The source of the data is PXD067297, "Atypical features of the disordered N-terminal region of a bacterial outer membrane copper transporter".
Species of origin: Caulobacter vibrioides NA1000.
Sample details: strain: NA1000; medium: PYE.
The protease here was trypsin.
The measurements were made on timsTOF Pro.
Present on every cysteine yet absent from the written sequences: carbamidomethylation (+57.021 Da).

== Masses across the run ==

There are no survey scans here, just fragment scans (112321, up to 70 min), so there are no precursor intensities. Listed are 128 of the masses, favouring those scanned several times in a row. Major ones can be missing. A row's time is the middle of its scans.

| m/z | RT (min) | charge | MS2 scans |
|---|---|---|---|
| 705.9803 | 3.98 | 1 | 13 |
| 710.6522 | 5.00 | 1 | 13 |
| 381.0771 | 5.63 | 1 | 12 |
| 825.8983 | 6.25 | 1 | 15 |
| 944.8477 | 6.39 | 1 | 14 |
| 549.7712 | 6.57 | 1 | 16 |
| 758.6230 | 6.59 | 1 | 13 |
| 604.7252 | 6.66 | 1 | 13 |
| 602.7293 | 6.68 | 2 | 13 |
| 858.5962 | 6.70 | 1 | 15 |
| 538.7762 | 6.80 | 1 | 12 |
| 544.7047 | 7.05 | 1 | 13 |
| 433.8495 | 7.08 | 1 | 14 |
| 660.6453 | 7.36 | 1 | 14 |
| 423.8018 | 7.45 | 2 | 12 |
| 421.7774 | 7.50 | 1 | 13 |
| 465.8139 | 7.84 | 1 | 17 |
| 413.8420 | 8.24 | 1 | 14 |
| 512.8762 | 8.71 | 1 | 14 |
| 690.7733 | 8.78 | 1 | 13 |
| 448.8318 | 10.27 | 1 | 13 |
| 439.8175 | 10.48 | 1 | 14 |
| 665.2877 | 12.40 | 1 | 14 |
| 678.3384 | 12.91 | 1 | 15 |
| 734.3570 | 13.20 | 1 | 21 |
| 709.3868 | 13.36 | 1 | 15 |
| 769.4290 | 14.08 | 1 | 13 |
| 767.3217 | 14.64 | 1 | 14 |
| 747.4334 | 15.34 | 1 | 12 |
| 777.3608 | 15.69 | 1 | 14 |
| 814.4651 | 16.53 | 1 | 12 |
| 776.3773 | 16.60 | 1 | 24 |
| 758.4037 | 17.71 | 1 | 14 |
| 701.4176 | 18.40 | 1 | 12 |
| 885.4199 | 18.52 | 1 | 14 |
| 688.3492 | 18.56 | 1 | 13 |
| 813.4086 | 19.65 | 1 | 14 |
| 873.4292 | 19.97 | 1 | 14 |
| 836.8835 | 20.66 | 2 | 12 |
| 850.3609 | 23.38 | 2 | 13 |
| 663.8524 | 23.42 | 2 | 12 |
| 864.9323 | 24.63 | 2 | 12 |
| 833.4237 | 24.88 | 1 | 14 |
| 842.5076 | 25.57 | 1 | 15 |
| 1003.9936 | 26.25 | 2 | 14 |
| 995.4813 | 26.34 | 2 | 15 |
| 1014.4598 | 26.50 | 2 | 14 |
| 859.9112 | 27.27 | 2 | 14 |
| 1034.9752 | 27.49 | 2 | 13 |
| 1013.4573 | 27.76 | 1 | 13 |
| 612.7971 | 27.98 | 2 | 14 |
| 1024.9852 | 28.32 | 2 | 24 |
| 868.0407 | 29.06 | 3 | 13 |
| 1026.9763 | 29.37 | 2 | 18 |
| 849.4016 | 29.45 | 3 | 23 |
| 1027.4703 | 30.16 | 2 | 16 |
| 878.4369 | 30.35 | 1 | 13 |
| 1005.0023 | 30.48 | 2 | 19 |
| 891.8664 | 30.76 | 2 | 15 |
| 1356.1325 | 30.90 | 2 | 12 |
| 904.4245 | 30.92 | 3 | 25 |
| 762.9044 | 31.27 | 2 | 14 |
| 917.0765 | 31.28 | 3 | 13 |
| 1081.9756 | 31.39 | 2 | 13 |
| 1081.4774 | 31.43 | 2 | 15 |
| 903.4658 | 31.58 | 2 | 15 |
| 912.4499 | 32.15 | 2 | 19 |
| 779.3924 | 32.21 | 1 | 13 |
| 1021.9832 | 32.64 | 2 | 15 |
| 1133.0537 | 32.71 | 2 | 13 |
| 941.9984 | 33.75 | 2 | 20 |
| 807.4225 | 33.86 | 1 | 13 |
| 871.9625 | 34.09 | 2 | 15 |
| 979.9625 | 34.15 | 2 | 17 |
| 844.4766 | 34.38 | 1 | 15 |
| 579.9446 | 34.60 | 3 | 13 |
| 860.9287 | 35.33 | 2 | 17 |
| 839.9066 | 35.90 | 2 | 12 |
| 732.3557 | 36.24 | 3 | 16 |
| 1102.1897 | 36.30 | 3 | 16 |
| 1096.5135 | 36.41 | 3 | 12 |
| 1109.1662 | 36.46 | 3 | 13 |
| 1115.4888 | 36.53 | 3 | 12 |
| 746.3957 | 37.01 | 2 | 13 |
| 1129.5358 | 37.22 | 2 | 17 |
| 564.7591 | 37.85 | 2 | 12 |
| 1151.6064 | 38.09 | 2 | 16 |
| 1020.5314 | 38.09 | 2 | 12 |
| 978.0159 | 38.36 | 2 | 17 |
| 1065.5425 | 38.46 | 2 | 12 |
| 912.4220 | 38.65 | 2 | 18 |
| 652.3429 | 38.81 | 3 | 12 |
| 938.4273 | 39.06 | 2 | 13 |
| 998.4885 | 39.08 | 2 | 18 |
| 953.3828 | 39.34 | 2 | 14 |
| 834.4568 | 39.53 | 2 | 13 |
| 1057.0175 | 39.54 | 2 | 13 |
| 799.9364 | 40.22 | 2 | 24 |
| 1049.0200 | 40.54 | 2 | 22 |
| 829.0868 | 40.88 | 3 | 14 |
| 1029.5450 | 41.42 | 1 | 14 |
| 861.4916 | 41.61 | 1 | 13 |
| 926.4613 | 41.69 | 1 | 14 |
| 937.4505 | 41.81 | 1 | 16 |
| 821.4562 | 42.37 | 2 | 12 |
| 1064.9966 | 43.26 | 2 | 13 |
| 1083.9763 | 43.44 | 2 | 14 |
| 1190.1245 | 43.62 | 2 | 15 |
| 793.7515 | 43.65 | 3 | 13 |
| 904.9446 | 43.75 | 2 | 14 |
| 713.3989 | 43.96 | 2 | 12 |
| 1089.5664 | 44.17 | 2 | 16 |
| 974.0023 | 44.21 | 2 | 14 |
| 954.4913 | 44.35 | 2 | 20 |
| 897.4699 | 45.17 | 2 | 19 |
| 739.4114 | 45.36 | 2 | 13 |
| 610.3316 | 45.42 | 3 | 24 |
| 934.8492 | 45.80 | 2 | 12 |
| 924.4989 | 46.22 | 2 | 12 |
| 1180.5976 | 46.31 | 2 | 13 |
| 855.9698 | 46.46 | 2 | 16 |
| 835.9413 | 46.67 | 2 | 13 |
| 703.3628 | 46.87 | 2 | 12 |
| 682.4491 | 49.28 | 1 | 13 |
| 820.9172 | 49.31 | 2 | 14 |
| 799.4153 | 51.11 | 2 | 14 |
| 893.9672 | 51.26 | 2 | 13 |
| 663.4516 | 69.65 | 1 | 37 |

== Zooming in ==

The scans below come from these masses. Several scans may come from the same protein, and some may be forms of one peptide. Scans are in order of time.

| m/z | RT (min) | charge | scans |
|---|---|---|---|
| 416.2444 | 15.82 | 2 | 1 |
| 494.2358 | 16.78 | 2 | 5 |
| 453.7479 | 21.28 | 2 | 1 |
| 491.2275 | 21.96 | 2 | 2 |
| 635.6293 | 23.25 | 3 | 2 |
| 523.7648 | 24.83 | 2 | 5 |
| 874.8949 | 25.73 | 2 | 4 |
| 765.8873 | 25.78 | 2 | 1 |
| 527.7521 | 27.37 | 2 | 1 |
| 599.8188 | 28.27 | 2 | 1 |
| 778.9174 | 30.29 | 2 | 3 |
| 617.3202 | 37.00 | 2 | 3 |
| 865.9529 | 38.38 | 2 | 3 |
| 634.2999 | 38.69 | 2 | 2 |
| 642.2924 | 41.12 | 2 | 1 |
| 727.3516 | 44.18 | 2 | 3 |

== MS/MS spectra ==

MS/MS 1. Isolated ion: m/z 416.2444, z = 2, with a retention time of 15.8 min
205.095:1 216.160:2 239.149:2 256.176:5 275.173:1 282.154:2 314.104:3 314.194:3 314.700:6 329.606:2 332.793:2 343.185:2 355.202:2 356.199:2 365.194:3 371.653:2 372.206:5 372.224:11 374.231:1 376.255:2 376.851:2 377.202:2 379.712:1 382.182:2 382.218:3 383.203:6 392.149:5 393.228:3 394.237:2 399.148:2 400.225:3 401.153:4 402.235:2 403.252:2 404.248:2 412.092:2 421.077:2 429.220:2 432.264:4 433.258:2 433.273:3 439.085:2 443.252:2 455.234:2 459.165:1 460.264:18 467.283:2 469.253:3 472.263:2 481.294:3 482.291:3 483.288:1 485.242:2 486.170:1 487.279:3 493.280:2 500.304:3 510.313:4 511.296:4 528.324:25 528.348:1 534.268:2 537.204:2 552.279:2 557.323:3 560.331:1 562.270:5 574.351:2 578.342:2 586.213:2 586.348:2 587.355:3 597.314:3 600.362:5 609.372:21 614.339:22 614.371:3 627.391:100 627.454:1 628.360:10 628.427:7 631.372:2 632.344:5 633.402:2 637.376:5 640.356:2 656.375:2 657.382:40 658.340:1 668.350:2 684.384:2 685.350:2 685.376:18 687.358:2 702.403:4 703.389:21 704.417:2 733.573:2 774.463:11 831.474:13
Call: GFVRPGAK
Certainty: 99%
Not ruled out: none in contention
From: 33 kDa chaperonin (hslO, B8GYL6)
Ions assigned: 627.391 y6; 657.382 a7; 528.324 y5; 614.339 b6; 685.376 b7; 460.264 b4; 774.463 y7; 372.224 y4; 256.176 internal VR; 511.296 y5-NH3; 557.323 b5; 382.218 internal RPGA; 597.314 b6-NH3; 668.350 b7-NH3; 586.348 a6; 355.202 y4-NH3; 205.095 b2; 275.173 y3

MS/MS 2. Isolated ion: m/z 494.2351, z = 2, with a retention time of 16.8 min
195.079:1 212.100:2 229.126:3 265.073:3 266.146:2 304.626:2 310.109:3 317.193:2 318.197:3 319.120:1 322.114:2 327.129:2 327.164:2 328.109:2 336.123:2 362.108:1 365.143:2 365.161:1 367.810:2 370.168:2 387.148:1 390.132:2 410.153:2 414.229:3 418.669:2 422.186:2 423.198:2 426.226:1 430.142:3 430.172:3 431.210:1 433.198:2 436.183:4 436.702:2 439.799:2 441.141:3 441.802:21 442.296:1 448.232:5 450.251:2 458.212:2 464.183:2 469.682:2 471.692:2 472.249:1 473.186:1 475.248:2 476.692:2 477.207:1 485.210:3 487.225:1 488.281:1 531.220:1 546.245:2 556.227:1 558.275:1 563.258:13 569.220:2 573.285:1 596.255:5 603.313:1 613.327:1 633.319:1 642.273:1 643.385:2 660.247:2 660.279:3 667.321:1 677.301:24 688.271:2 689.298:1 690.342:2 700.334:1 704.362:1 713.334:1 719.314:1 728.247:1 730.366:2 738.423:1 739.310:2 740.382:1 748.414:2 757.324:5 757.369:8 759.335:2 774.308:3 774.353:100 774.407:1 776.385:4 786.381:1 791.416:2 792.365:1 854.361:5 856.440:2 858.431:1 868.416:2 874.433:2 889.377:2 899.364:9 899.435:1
Call: VNPNDMAAR
Certainty: 99%
Not ruled out: none in contention
From: Cytochrome bd-type quinol oxidase, subunit 1 cydA (cydA, A0A0H3C6B6)
Ions assigned: 774.353 y7; 677.301 y6; 563.258 y5; 757.324 y7-NH3; 448.232 y4; 660.279 y6-NH3; 229.126 y2-NH3; 327.129 internal PND; 317.193 y3; 212.100 internal NP; 431.210 y4-NH3

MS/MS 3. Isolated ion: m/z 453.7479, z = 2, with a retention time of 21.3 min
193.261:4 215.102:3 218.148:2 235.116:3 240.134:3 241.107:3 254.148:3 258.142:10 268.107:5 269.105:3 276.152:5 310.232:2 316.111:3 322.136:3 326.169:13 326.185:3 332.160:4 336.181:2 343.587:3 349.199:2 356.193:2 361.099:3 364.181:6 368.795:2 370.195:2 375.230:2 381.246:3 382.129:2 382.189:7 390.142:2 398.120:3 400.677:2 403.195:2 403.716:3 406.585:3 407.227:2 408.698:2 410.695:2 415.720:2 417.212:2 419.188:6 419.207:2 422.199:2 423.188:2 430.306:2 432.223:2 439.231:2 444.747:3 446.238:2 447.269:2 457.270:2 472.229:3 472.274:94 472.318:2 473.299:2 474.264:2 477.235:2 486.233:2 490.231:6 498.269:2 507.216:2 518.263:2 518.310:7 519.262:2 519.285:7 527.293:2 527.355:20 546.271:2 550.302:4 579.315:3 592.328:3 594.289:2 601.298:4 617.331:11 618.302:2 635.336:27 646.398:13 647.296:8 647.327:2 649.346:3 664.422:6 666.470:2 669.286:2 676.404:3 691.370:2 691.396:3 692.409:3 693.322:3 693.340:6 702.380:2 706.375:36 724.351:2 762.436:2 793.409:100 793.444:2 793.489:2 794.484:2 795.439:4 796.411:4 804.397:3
Call: ISAYPVEK
Certainty: 99%
Not ruled out: none in contention
From: Fructokinase (CCNA_03849, A0A0H3CE85)
Ions assigned: 793.409 y7; 472.274 y4; 706.375 y6; 635.336 y5; 326.169 internal PVE; 617.331 y5-H2O; 258.142 y2-H2O; 419.188 internal SAYP; 276.152 y2; 332.160 internal AYP; 254.148 b3-H2O; 322.136 internal SAY; 444.747 parent-H2O 2+; 618.302 y5-NH3; 417.212 b4-H2O

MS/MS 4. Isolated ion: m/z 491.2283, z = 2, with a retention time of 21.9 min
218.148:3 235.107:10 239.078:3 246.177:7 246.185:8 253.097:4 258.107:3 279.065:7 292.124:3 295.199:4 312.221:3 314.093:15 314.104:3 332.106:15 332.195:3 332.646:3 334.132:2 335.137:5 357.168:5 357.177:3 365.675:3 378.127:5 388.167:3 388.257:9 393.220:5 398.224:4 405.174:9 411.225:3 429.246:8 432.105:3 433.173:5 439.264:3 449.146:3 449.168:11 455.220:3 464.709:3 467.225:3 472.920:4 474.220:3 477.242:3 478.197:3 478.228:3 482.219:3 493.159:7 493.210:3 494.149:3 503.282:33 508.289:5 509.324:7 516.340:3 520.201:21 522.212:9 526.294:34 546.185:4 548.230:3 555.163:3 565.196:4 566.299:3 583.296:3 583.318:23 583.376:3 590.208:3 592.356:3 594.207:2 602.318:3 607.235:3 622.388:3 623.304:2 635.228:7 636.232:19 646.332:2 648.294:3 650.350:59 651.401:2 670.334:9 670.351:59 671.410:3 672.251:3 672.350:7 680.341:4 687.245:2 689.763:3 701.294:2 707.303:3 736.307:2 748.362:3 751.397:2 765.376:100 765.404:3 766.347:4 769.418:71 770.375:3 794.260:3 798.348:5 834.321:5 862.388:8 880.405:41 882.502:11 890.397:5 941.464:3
Call: TDDFDAAVK
Certainty: 99%
Not ruled out: none in contention
From: Fructokinase (CCNA_03849, A0A0H3CE85)
Ions assigned: 765.376 y7; 650.350 y6; 880.405 y8; 503.282 y5; 332.106 b3; 314.093 b3-H2O; 449.168 internal DFDA; 388.257 y4; 405.174 internal FDAA; 862.388 y8-H2O; 246.185 y2; 493.159 internal DDFD; 378.127 internal DDF; 357.177 internal DAAV; 748.362 y7-NH3; 482.219 parent-H2O 2+; 258.107 internal DAA; 594.207 b5

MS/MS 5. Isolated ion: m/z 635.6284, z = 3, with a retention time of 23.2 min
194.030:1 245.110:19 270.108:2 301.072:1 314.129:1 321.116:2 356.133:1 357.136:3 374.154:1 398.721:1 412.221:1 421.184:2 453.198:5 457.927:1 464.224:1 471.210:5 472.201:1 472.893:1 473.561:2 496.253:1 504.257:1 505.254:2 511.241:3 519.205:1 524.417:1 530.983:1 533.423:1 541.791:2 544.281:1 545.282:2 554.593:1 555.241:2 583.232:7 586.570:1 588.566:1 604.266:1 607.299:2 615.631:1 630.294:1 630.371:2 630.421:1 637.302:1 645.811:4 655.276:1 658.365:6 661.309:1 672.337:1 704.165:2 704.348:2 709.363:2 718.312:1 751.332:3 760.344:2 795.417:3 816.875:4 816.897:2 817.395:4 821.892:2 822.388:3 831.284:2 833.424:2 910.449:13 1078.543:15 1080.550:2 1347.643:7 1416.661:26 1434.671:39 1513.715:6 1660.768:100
Call: RGPYALHDPAPDGSPEPE
Certainty: 99%
Not ruled out: none in contention
From: Cytochrome bd-type quinol oxidase, subunit 1 cydA (cydA, A0A0H3C6B6)
Ions assigned: 1660.768 b16; 1434.671 b14; 1416.661 b14-H2O; 245.110 y2; 1078.543 b10; 910.449 b8; 1347.643 b13; 583.232 internal PDGSPE; 658.365 b6; 1513.715 b15-H2O; 453.198 y4-H2O; 471.210 y4; 645.811 b12 2+; 795.417 b7; 822.388 b16-H2O 2+ M+1; 357.136 internal PDGS; 821.892 b16-H2O 2+; 545.282 b5; 630.371 a6; 270.108 internal PDG; 421.184 internal HDPA; 504.257 b9 2+; 374.154 y3; 637.302 b12-NH3 2+

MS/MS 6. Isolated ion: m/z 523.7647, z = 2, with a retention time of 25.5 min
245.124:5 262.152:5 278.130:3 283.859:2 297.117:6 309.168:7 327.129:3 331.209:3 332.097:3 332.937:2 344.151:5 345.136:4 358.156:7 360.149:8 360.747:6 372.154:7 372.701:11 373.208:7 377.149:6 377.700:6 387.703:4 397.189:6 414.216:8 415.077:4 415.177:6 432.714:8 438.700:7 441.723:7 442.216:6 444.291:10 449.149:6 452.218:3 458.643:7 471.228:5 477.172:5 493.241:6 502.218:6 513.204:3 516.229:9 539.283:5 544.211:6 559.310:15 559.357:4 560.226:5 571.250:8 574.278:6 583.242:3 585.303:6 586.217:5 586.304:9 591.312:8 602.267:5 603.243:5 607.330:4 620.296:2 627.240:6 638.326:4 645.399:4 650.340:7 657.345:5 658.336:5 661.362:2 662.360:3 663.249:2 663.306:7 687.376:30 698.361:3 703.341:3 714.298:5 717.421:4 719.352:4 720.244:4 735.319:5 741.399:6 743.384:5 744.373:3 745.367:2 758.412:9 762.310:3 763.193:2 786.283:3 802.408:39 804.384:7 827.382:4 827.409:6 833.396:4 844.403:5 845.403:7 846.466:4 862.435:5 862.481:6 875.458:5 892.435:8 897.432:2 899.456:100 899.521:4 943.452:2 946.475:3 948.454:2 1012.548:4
Call: FPDQDGVIR
Certainty: 99%
Not ruled out: none in contention
From: TonB-dependent receptor (CCNA_01021, A0A0H3C6A4)
Ions assigned: 899.456 y8; 802.408 y7; 687.376 y6; 559.310 y5; 444.291 y4; 360.149 b3; 441.723 y8-NH3 2+; 603.243 b5; 245.124 b2; 586.217 b5-NH3

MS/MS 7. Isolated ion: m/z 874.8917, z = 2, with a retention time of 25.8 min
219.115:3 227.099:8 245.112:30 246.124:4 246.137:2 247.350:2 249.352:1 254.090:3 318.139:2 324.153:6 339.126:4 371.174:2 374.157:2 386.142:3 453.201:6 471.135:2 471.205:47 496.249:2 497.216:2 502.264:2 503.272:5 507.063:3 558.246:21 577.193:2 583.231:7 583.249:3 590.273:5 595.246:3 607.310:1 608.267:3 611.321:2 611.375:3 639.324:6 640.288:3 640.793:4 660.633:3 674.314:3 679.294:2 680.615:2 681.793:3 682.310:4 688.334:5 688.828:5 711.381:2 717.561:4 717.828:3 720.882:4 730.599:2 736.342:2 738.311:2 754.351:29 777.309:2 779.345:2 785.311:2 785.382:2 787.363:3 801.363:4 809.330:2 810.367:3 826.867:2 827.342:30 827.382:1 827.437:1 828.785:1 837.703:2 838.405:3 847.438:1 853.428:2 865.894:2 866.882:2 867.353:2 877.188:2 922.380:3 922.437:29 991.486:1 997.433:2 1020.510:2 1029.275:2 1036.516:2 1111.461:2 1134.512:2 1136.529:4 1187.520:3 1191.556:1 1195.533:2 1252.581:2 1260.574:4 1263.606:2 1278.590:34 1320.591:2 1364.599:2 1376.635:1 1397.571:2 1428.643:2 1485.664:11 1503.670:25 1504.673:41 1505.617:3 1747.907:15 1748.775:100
Relative to scan 5, the neutral mass is about 156.09 Da lighter. Shared peaks include that scan's y2, y3 and y4. Moved by the same mass: that scan's b6 to 502.264 (b5 here), b7 to 639.324 (b6 here), b8 to 754.351 (b7 here), b10 to 922.437 (b9 here), b13 to 1191.556 (b12 here).
Call: GPYALHDPAPDGSPEPE
Certainty: 99%
Not ruled out: none in contention
From: Cytochrome bd-type quinol oxidase, subunit 1 cydA (cydA, A0A0H3C6B6)
Ions assigned: 1748.775 parent; 471.205 y4; 1504.673 b15; 1278.590 b13; 245.112 y2; 827.342 y8; 754.351 b7; 922.437 b9; 558.246 y5; 227.099 y2-H2O; 583.231 internal PDGSPE; 324.153 internal PEP; 639.324 b6; 453.201 y4-H2O; 801.363 b16 2+; 1260.574 b13-H2O; 1134.512 b11; 502.264 b5; 318.139 b3; 865.894 parent-H2O 2+; 736.342 b7-H2O; 371.174 b4-H2O; 809.330 y8-H2O; 374.157 y3; 1191.556 b12

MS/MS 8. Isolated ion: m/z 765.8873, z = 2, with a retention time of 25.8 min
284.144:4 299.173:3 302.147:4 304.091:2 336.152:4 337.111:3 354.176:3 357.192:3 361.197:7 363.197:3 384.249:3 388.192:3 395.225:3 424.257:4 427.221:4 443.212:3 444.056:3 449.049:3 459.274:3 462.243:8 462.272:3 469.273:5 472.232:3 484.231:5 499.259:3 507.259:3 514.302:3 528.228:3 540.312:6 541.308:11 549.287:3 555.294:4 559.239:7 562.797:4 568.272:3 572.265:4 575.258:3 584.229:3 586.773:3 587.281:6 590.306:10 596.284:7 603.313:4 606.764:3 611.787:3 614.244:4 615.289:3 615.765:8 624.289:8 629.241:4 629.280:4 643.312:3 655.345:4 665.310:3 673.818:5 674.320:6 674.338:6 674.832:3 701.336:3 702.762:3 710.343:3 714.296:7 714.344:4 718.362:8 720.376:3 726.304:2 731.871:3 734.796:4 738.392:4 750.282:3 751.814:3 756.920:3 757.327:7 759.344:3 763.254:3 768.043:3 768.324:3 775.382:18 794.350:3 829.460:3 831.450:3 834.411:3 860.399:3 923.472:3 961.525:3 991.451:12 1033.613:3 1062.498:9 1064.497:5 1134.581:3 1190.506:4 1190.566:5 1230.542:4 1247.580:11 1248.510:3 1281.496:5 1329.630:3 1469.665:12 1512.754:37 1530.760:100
Call: LAVGQADTGQGATWR
Certainty: 99%
Not ruled out: none in contention
From: 33 kDa chaperonin (hslO, B8GYL6)
Ions assigned: 1530.760 parent; 775.382 y7; 991.451 y9; 1247.580 y12; 590.306 y5; 1062.498 y10; 462.243 y3; 624.289 y12 2+; 718.362 y6; 361.197 y2; 540.312 b6; 674.320 y13 2+ M+1; 1190.566 y11; 673.818 y13 2+; 469.273 b5; 655.345 b7; 738.392 b8-H2O; 1230.542 y12-NH3; 586.773 y11-H2O 2+; 701.336 y6-NH3; 615.289 y12-H2O 2+; 665.310 y13-NH3 2+; 388.192 y7 2+; 923.472 b10-H2O; 1329.630 y13-NH3

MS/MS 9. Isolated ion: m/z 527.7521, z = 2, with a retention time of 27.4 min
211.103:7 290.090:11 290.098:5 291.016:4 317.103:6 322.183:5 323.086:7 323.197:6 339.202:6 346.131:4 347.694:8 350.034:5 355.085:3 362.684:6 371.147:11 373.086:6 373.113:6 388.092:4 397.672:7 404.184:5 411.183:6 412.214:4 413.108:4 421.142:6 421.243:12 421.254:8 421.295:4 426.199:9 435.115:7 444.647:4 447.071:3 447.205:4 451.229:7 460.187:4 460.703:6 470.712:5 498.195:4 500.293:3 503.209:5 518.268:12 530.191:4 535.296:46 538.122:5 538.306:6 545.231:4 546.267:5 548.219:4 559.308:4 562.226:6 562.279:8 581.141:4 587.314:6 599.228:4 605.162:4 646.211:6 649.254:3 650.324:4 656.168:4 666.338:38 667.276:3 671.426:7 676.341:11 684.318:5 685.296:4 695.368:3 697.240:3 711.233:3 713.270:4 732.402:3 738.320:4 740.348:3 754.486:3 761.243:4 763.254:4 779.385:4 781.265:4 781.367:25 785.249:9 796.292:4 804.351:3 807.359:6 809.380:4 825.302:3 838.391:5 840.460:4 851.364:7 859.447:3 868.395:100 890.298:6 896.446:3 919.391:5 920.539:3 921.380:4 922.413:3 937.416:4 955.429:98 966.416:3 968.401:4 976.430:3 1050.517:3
Call: VSSDMNVFR
Certainty: 99%
Not ruled out: none in contention
From: TonB-dependent receptor (CCNA_01021, A0A0H3C6A4)
Ions assigned: 868.395 y7; 955.429 y8; 535.296 y4; 666.338 y5; 781.367 y6; 518.268 y4-NH3; 421.254 y3; 851.364 y7-NH3; 290.098 internal SSD; 322.183 y2; 937.416 y8-H2O; 460.187 internal DMNV

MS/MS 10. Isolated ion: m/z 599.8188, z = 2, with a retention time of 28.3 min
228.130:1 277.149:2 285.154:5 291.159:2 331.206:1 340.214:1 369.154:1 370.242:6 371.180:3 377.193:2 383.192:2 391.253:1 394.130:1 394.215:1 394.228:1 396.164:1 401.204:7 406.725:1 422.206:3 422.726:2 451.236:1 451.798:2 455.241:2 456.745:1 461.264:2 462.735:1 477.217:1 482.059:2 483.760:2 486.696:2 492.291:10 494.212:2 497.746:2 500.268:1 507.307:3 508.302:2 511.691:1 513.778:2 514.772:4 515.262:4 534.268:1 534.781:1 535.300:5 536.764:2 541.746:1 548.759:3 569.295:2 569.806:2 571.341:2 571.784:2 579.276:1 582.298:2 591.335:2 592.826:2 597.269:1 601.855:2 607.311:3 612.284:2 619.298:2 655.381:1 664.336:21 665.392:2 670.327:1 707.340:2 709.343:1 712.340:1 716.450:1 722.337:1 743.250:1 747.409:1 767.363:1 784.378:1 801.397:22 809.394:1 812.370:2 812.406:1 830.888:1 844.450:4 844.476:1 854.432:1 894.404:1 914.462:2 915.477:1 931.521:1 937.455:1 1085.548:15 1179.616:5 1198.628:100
Call: IGNLHGDFGLR
Certainty: 99%
Not ruled out: none in contention
From: TonB-dependent receptor (CCNA_01021, A0A0H3C6A4)
Ions assigned: 1198.628 parent; 801.397 y7; 664.336 y6; 1085.548 y10; 492.291 y4; 401.204 y7 2+; 285.154 b3; 535.300 b5; 514.772 y9 2+; 607.311 y5; 707.340 b7; 534.268 y10-H2O 2+; 784.378 y7-NH3; 894.404 b9-NH3; 854.432 b8

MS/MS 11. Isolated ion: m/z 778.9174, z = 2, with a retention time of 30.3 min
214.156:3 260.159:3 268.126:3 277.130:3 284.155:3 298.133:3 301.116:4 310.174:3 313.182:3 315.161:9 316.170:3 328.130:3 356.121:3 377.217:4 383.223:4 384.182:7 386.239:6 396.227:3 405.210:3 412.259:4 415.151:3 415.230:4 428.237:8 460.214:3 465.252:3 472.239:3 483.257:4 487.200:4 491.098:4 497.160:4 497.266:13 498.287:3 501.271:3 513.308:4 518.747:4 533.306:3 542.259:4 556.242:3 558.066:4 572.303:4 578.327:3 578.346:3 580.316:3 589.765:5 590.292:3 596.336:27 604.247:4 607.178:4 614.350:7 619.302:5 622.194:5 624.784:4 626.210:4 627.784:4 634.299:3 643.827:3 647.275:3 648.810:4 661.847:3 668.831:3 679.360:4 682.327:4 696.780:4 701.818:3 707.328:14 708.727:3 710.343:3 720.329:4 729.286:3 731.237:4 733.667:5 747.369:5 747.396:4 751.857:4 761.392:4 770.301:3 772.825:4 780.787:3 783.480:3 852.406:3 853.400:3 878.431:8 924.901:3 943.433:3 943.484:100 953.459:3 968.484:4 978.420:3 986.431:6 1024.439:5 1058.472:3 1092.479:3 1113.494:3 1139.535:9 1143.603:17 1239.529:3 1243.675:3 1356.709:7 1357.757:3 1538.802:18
Call: TVNVSLPVQGDGGSVK
Certainty: 90%
Not ruled out: none in contention
From: TonB-dependent receptor (CCNA_01021, A0A0H3C6A4)
Ions assigned: 943.484 y10; 596.336 b6-H2O; 1143.603 y12; 315.161 b3; 1356.709 y14; 614.350 b6; 619.302 y7; 747.369 y8; 301.116 internal QGD; 572.303 y12 2+; 483.257 b5-H2O; 472.239 y10 2+; 501.271 b5; 396.227 b4-H2O

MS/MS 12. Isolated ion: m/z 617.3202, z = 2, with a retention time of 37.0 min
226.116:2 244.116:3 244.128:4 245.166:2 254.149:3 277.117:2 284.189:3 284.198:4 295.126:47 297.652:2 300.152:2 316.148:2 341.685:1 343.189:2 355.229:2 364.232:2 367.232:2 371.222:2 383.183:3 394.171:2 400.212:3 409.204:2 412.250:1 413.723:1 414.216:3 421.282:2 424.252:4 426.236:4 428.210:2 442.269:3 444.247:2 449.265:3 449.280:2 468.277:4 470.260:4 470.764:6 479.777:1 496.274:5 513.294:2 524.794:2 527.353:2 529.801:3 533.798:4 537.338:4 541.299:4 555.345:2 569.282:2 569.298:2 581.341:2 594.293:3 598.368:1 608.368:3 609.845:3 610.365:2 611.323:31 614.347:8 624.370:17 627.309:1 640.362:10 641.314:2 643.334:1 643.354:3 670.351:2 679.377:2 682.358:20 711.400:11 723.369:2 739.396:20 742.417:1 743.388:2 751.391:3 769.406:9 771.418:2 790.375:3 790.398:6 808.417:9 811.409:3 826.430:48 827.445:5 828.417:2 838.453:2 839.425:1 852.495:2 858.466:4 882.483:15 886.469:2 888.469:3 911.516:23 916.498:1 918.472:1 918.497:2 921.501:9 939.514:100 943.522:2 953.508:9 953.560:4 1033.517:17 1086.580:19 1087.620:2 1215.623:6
Call: SLDKPVEGIFE
Certainty: 99%
Not ruled out: none in contention
From: Cytochrome bd-type quinol oxidase, subunit 1 cydA (cydA, A0A0H3C6B6)
Ions assigned: 939.514 b9; 826.430 b8; 295.126 y2; 911.516 a9; 1086.580 b10; 1033.517 y9; 640.362 b6; 921.501 b9-H2O; 769.406 b7; 808.417 b8-H2O; 790.398 y7; 496.274 internal PVEGI; 541.299 b5; 470.260 b9 2+; 426.236 b4-H2O; 244.128 internal DK; 751.391 b7-H2O; 277.117 y2-H2O; 918.497 y8; 444.247 b4; 316.148 b3; 413.723 b8 2+

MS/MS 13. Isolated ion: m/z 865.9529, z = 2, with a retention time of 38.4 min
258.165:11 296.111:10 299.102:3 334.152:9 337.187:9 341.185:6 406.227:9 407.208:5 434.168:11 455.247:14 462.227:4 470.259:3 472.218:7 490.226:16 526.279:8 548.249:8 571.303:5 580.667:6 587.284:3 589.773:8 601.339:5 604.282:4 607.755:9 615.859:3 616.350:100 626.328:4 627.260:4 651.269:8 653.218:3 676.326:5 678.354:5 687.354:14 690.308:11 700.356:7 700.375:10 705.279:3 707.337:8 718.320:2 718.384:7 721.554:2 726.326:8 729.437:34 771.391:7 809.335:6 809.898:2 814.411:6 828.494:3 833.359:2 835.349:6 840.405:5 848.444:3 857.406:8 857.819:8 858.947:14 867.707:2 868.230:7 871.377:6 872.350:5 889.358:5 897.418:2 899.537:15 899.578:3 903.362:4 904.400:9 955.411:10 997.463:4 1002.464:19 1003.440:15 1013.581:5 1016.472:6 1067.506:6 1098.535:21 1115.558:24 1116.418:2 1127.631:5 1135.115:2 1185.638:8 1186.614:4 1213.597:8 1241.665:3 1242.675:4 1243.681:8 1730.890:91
Call: LSGTMGGGGNAVIPIMQK
Certainty: 90%
Not ruled out: none in contention
From: TonB-dependent receptor (CCNA_01021, A0A0H3C6A4)
Ions assigned: 616.350 y5; 1730.890 parent; 729.437 y6; 1115.558 b13; 1098.535 b13-NH3; 1002.464 b12; 490.226 b5; 899.537 y8; 472.218 b5-H2O; 341.185 b4-H2O; 678.354 y14-NH3 2+; 1013.581 y9; 1127.631 y11; 604.282 b7; 1242.675 y13 M+1; 828.494 y7; 1241.665 y13; 718.320 b9

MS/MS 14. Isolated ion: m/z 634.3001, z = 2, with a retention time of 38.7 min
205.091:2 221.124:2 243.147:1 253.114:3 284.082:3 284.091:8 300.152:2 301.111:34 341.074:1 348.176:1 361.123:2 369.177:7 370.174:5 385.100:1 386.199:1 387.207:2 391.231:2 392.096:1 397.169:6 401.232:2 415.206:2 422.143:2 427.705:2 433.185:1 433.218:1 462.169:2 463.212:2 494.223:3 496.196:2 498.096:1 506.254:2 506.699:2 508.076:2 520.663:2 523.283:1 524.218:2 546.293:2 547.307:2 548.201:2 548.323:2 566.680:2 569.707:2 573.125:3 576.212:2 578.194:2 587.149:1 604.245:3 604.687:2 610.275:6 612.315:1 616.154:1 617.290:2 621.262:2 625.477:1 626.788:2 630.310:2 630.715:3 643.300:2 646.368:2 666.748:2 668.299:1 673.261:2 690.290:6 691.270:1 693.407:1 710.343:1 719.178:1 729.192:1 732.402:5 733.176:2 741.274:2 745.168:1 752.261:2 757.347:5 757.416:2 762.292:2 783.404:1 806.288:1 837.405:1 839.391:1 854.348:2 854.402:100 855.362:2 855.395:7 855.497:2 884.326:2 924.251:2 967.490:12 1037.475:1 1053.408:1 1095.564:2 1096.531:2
Call: GNEIPFFDNSK
Certainty: 99%
Not ruled out: none in contention
From: TonB-dependent receptor (CCNA_01021, A0A0H3C6A4)
Ions assigned: 854.402 y7; 301.111 b3; 967.490 y8; 284.091 b3-NH3; 397.169 b4-NH3; 610.275 y5; 370.174 y6-H2O 2+; 757.347 y6; 494.223 b5-NH3; 463.212 y4; 1096.531 y9; 427.705 y7 2+; 621.262 internal PFFDN

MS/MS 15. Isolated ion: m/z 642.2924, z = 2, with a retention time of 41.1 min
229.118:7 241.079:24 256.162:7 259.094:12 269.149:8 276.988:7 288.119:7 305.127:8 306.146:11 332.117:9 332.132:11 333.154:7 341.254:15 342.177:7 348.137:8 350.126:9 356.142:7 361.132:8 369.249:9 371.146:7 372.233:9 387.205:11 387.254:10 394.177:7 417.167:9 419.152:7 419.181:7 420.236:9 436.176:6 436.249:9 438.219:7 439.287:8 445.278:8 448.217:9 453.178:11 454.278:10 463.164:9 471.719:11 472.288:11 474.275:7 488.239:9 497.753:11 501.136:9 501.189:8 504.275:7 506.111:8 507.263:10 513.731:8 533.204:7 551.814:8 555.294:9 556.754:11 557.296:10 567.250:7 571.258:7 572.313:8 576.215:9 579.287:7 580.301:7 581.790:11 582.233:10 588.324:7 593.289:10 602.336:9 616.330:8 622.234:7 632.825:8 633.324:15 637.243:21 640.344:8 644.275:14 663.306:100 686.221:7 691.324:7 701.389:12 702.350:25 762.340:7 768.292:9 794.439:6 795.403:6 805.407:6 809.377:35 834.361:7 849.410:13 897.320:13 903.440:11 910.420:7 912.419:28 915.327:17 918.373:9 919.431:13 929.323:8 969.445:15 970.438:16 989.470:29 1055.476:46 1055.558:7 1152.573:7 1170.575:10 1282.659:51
Call: IGVVMDSFSAEE
Certainty: 60%
Not ruled out: none in contention
From: 33 kDa chaperonin (hslO, B8GYL6), if the peptide is right
Ions assigned: 989.470 b10-H2O; 702.350 b7; 915.327 y8; 341.254 a4; 897.320 y8-H2O; 849.410 b8; 259.094 y2-H2O; 582.233 y5; 369.249 b4; 417.167 y4-H2O; 348.137 y3

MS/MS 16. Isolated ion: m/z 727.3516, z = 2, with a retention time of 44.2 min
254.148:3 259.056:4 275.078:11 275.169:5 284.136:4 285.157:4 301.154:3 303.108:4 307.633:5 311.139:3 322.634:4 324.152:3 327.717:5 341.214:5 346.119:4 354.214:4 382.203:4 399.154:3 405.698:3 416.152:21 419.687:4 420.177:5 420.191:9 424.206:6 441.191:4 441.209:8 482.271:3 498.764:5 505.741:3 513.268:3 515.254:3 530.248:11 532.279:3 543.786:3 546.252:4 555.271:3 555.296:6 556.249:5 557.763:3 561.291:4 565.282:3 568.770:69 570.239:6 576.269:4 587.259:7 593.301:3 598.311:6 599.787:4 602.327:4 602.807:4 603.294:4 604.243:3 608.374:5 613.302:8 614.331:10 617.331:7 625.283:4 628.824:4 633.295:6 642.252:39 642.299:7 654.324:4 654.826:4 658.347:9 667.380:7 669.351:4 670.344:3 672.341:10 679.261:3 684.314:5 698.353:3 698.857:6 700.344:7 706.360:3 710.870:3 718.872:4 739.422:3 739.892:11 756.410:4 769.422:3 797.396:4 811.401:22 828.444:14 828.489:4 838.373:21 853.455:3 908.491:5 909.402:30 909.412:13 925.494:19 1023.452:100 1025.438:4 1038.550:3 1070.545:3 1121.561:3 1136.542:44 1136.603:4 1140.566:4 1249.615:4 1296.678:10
Call: HDYPEPVANLLGE
Certainty: 99%
Not ruled out: none in contention
From: 33 kDa chaperonin (hslO, B8GYL6)
Ions assigned: 1023.452 b9; 568.770 b10 2+; 1136.542 b10; 642.252 b5; 416.152 b3; 838.373 b7; 909.412 b8; 598.311 y6-H2O; 608.374 internal PVANLL; 1249.615 b11; 419.687 b7 2+; 285.157 internal VAN; 1038.550 y10

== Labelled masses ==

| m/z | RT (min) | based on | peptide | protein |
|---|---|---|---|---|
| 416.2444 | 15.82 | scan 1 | GFVRPGAK | hslO |
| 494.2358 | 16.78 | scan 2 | VNPNDMAAR | cydA |
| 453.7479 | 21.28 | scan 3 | ISAYPVEK | Fructokinase (A0A0H3CE85) |
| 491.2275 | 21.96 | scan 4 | TDDFDAAVK | Fructokinase (A0A0H3CE85) |
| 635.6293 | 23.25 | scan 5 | RGPYALHDPAPDGSPEPE | cydA |
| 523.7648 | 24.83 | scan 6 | FPDQDGVIR | TonB-dependent receptor (A0A0H3C6A4) |
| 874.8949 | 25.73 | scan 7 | GPYALHDPAPDGSPEPE | cydA |
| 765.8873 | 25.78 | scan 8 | LAVGQADTGQGATWR | hslO |
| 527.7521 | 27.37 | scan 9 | VSSDMNVFR | TonB-dependent receptor (A0A0H3C6A4) |
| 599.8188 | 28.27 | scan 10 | IGNLHGDFGLR | TonB-dependent receptor (A0A0H3C6A4) |
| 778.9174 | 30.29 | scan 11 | TVNVSLPVQGDGGSVK | TonB-dependent receptor (A0A0H3C6A4) |
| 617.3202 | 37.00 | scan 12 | SLDKPVEGIFE | cydA |
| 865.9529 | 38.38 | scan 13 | LSGTMGGGGNAVIPIMQK | TonB-dependent receptor (A0A0H3C6A4) |
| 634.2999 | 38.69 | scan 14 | GNEIPFFDNSK | TonB-dependent receptor (A0A0H3C6A4) |
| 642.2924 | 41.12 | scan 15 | IGVVMDSFSAEE (uncertain) | hslO, if the peptide is right |
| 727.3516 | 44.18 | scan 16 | HDYPEPVANLLGE | hslO |

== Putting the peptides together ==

- Scans 1, 8 and 16: 3 peptides of 33 kDa chaperonin (hslO, B8GYL6). These scans cover residues 43-55, 113-120 and 172-186 of its 302 residues. Scan 15 may belong here too.
- Scans 2, 5, 7 and 12: 4 peptides of Cytochrome bd-type quinol oxidase, subunit 1 cydA (cydA, A0A0H3C6B6). These scans cover residues 300-310, 334-342 and 499-516 of its 520 residues.
- Scans 3 and 4: 2 peptides of Fructokinase (CCNA_03849, A0A0H3CE85). These scans cover residues 225-233 and 262-269 of its 329 residues.
- Scans 6, 9, 10, 11, 13 and 14: 6 peptides of TonB-dependent receptor (CCNA_01021, A0A0H3C6A4). These scans cover residues 515-523, 697-707, 853-861, 863-878, 921-931 and 958-975 of its 1037 residues.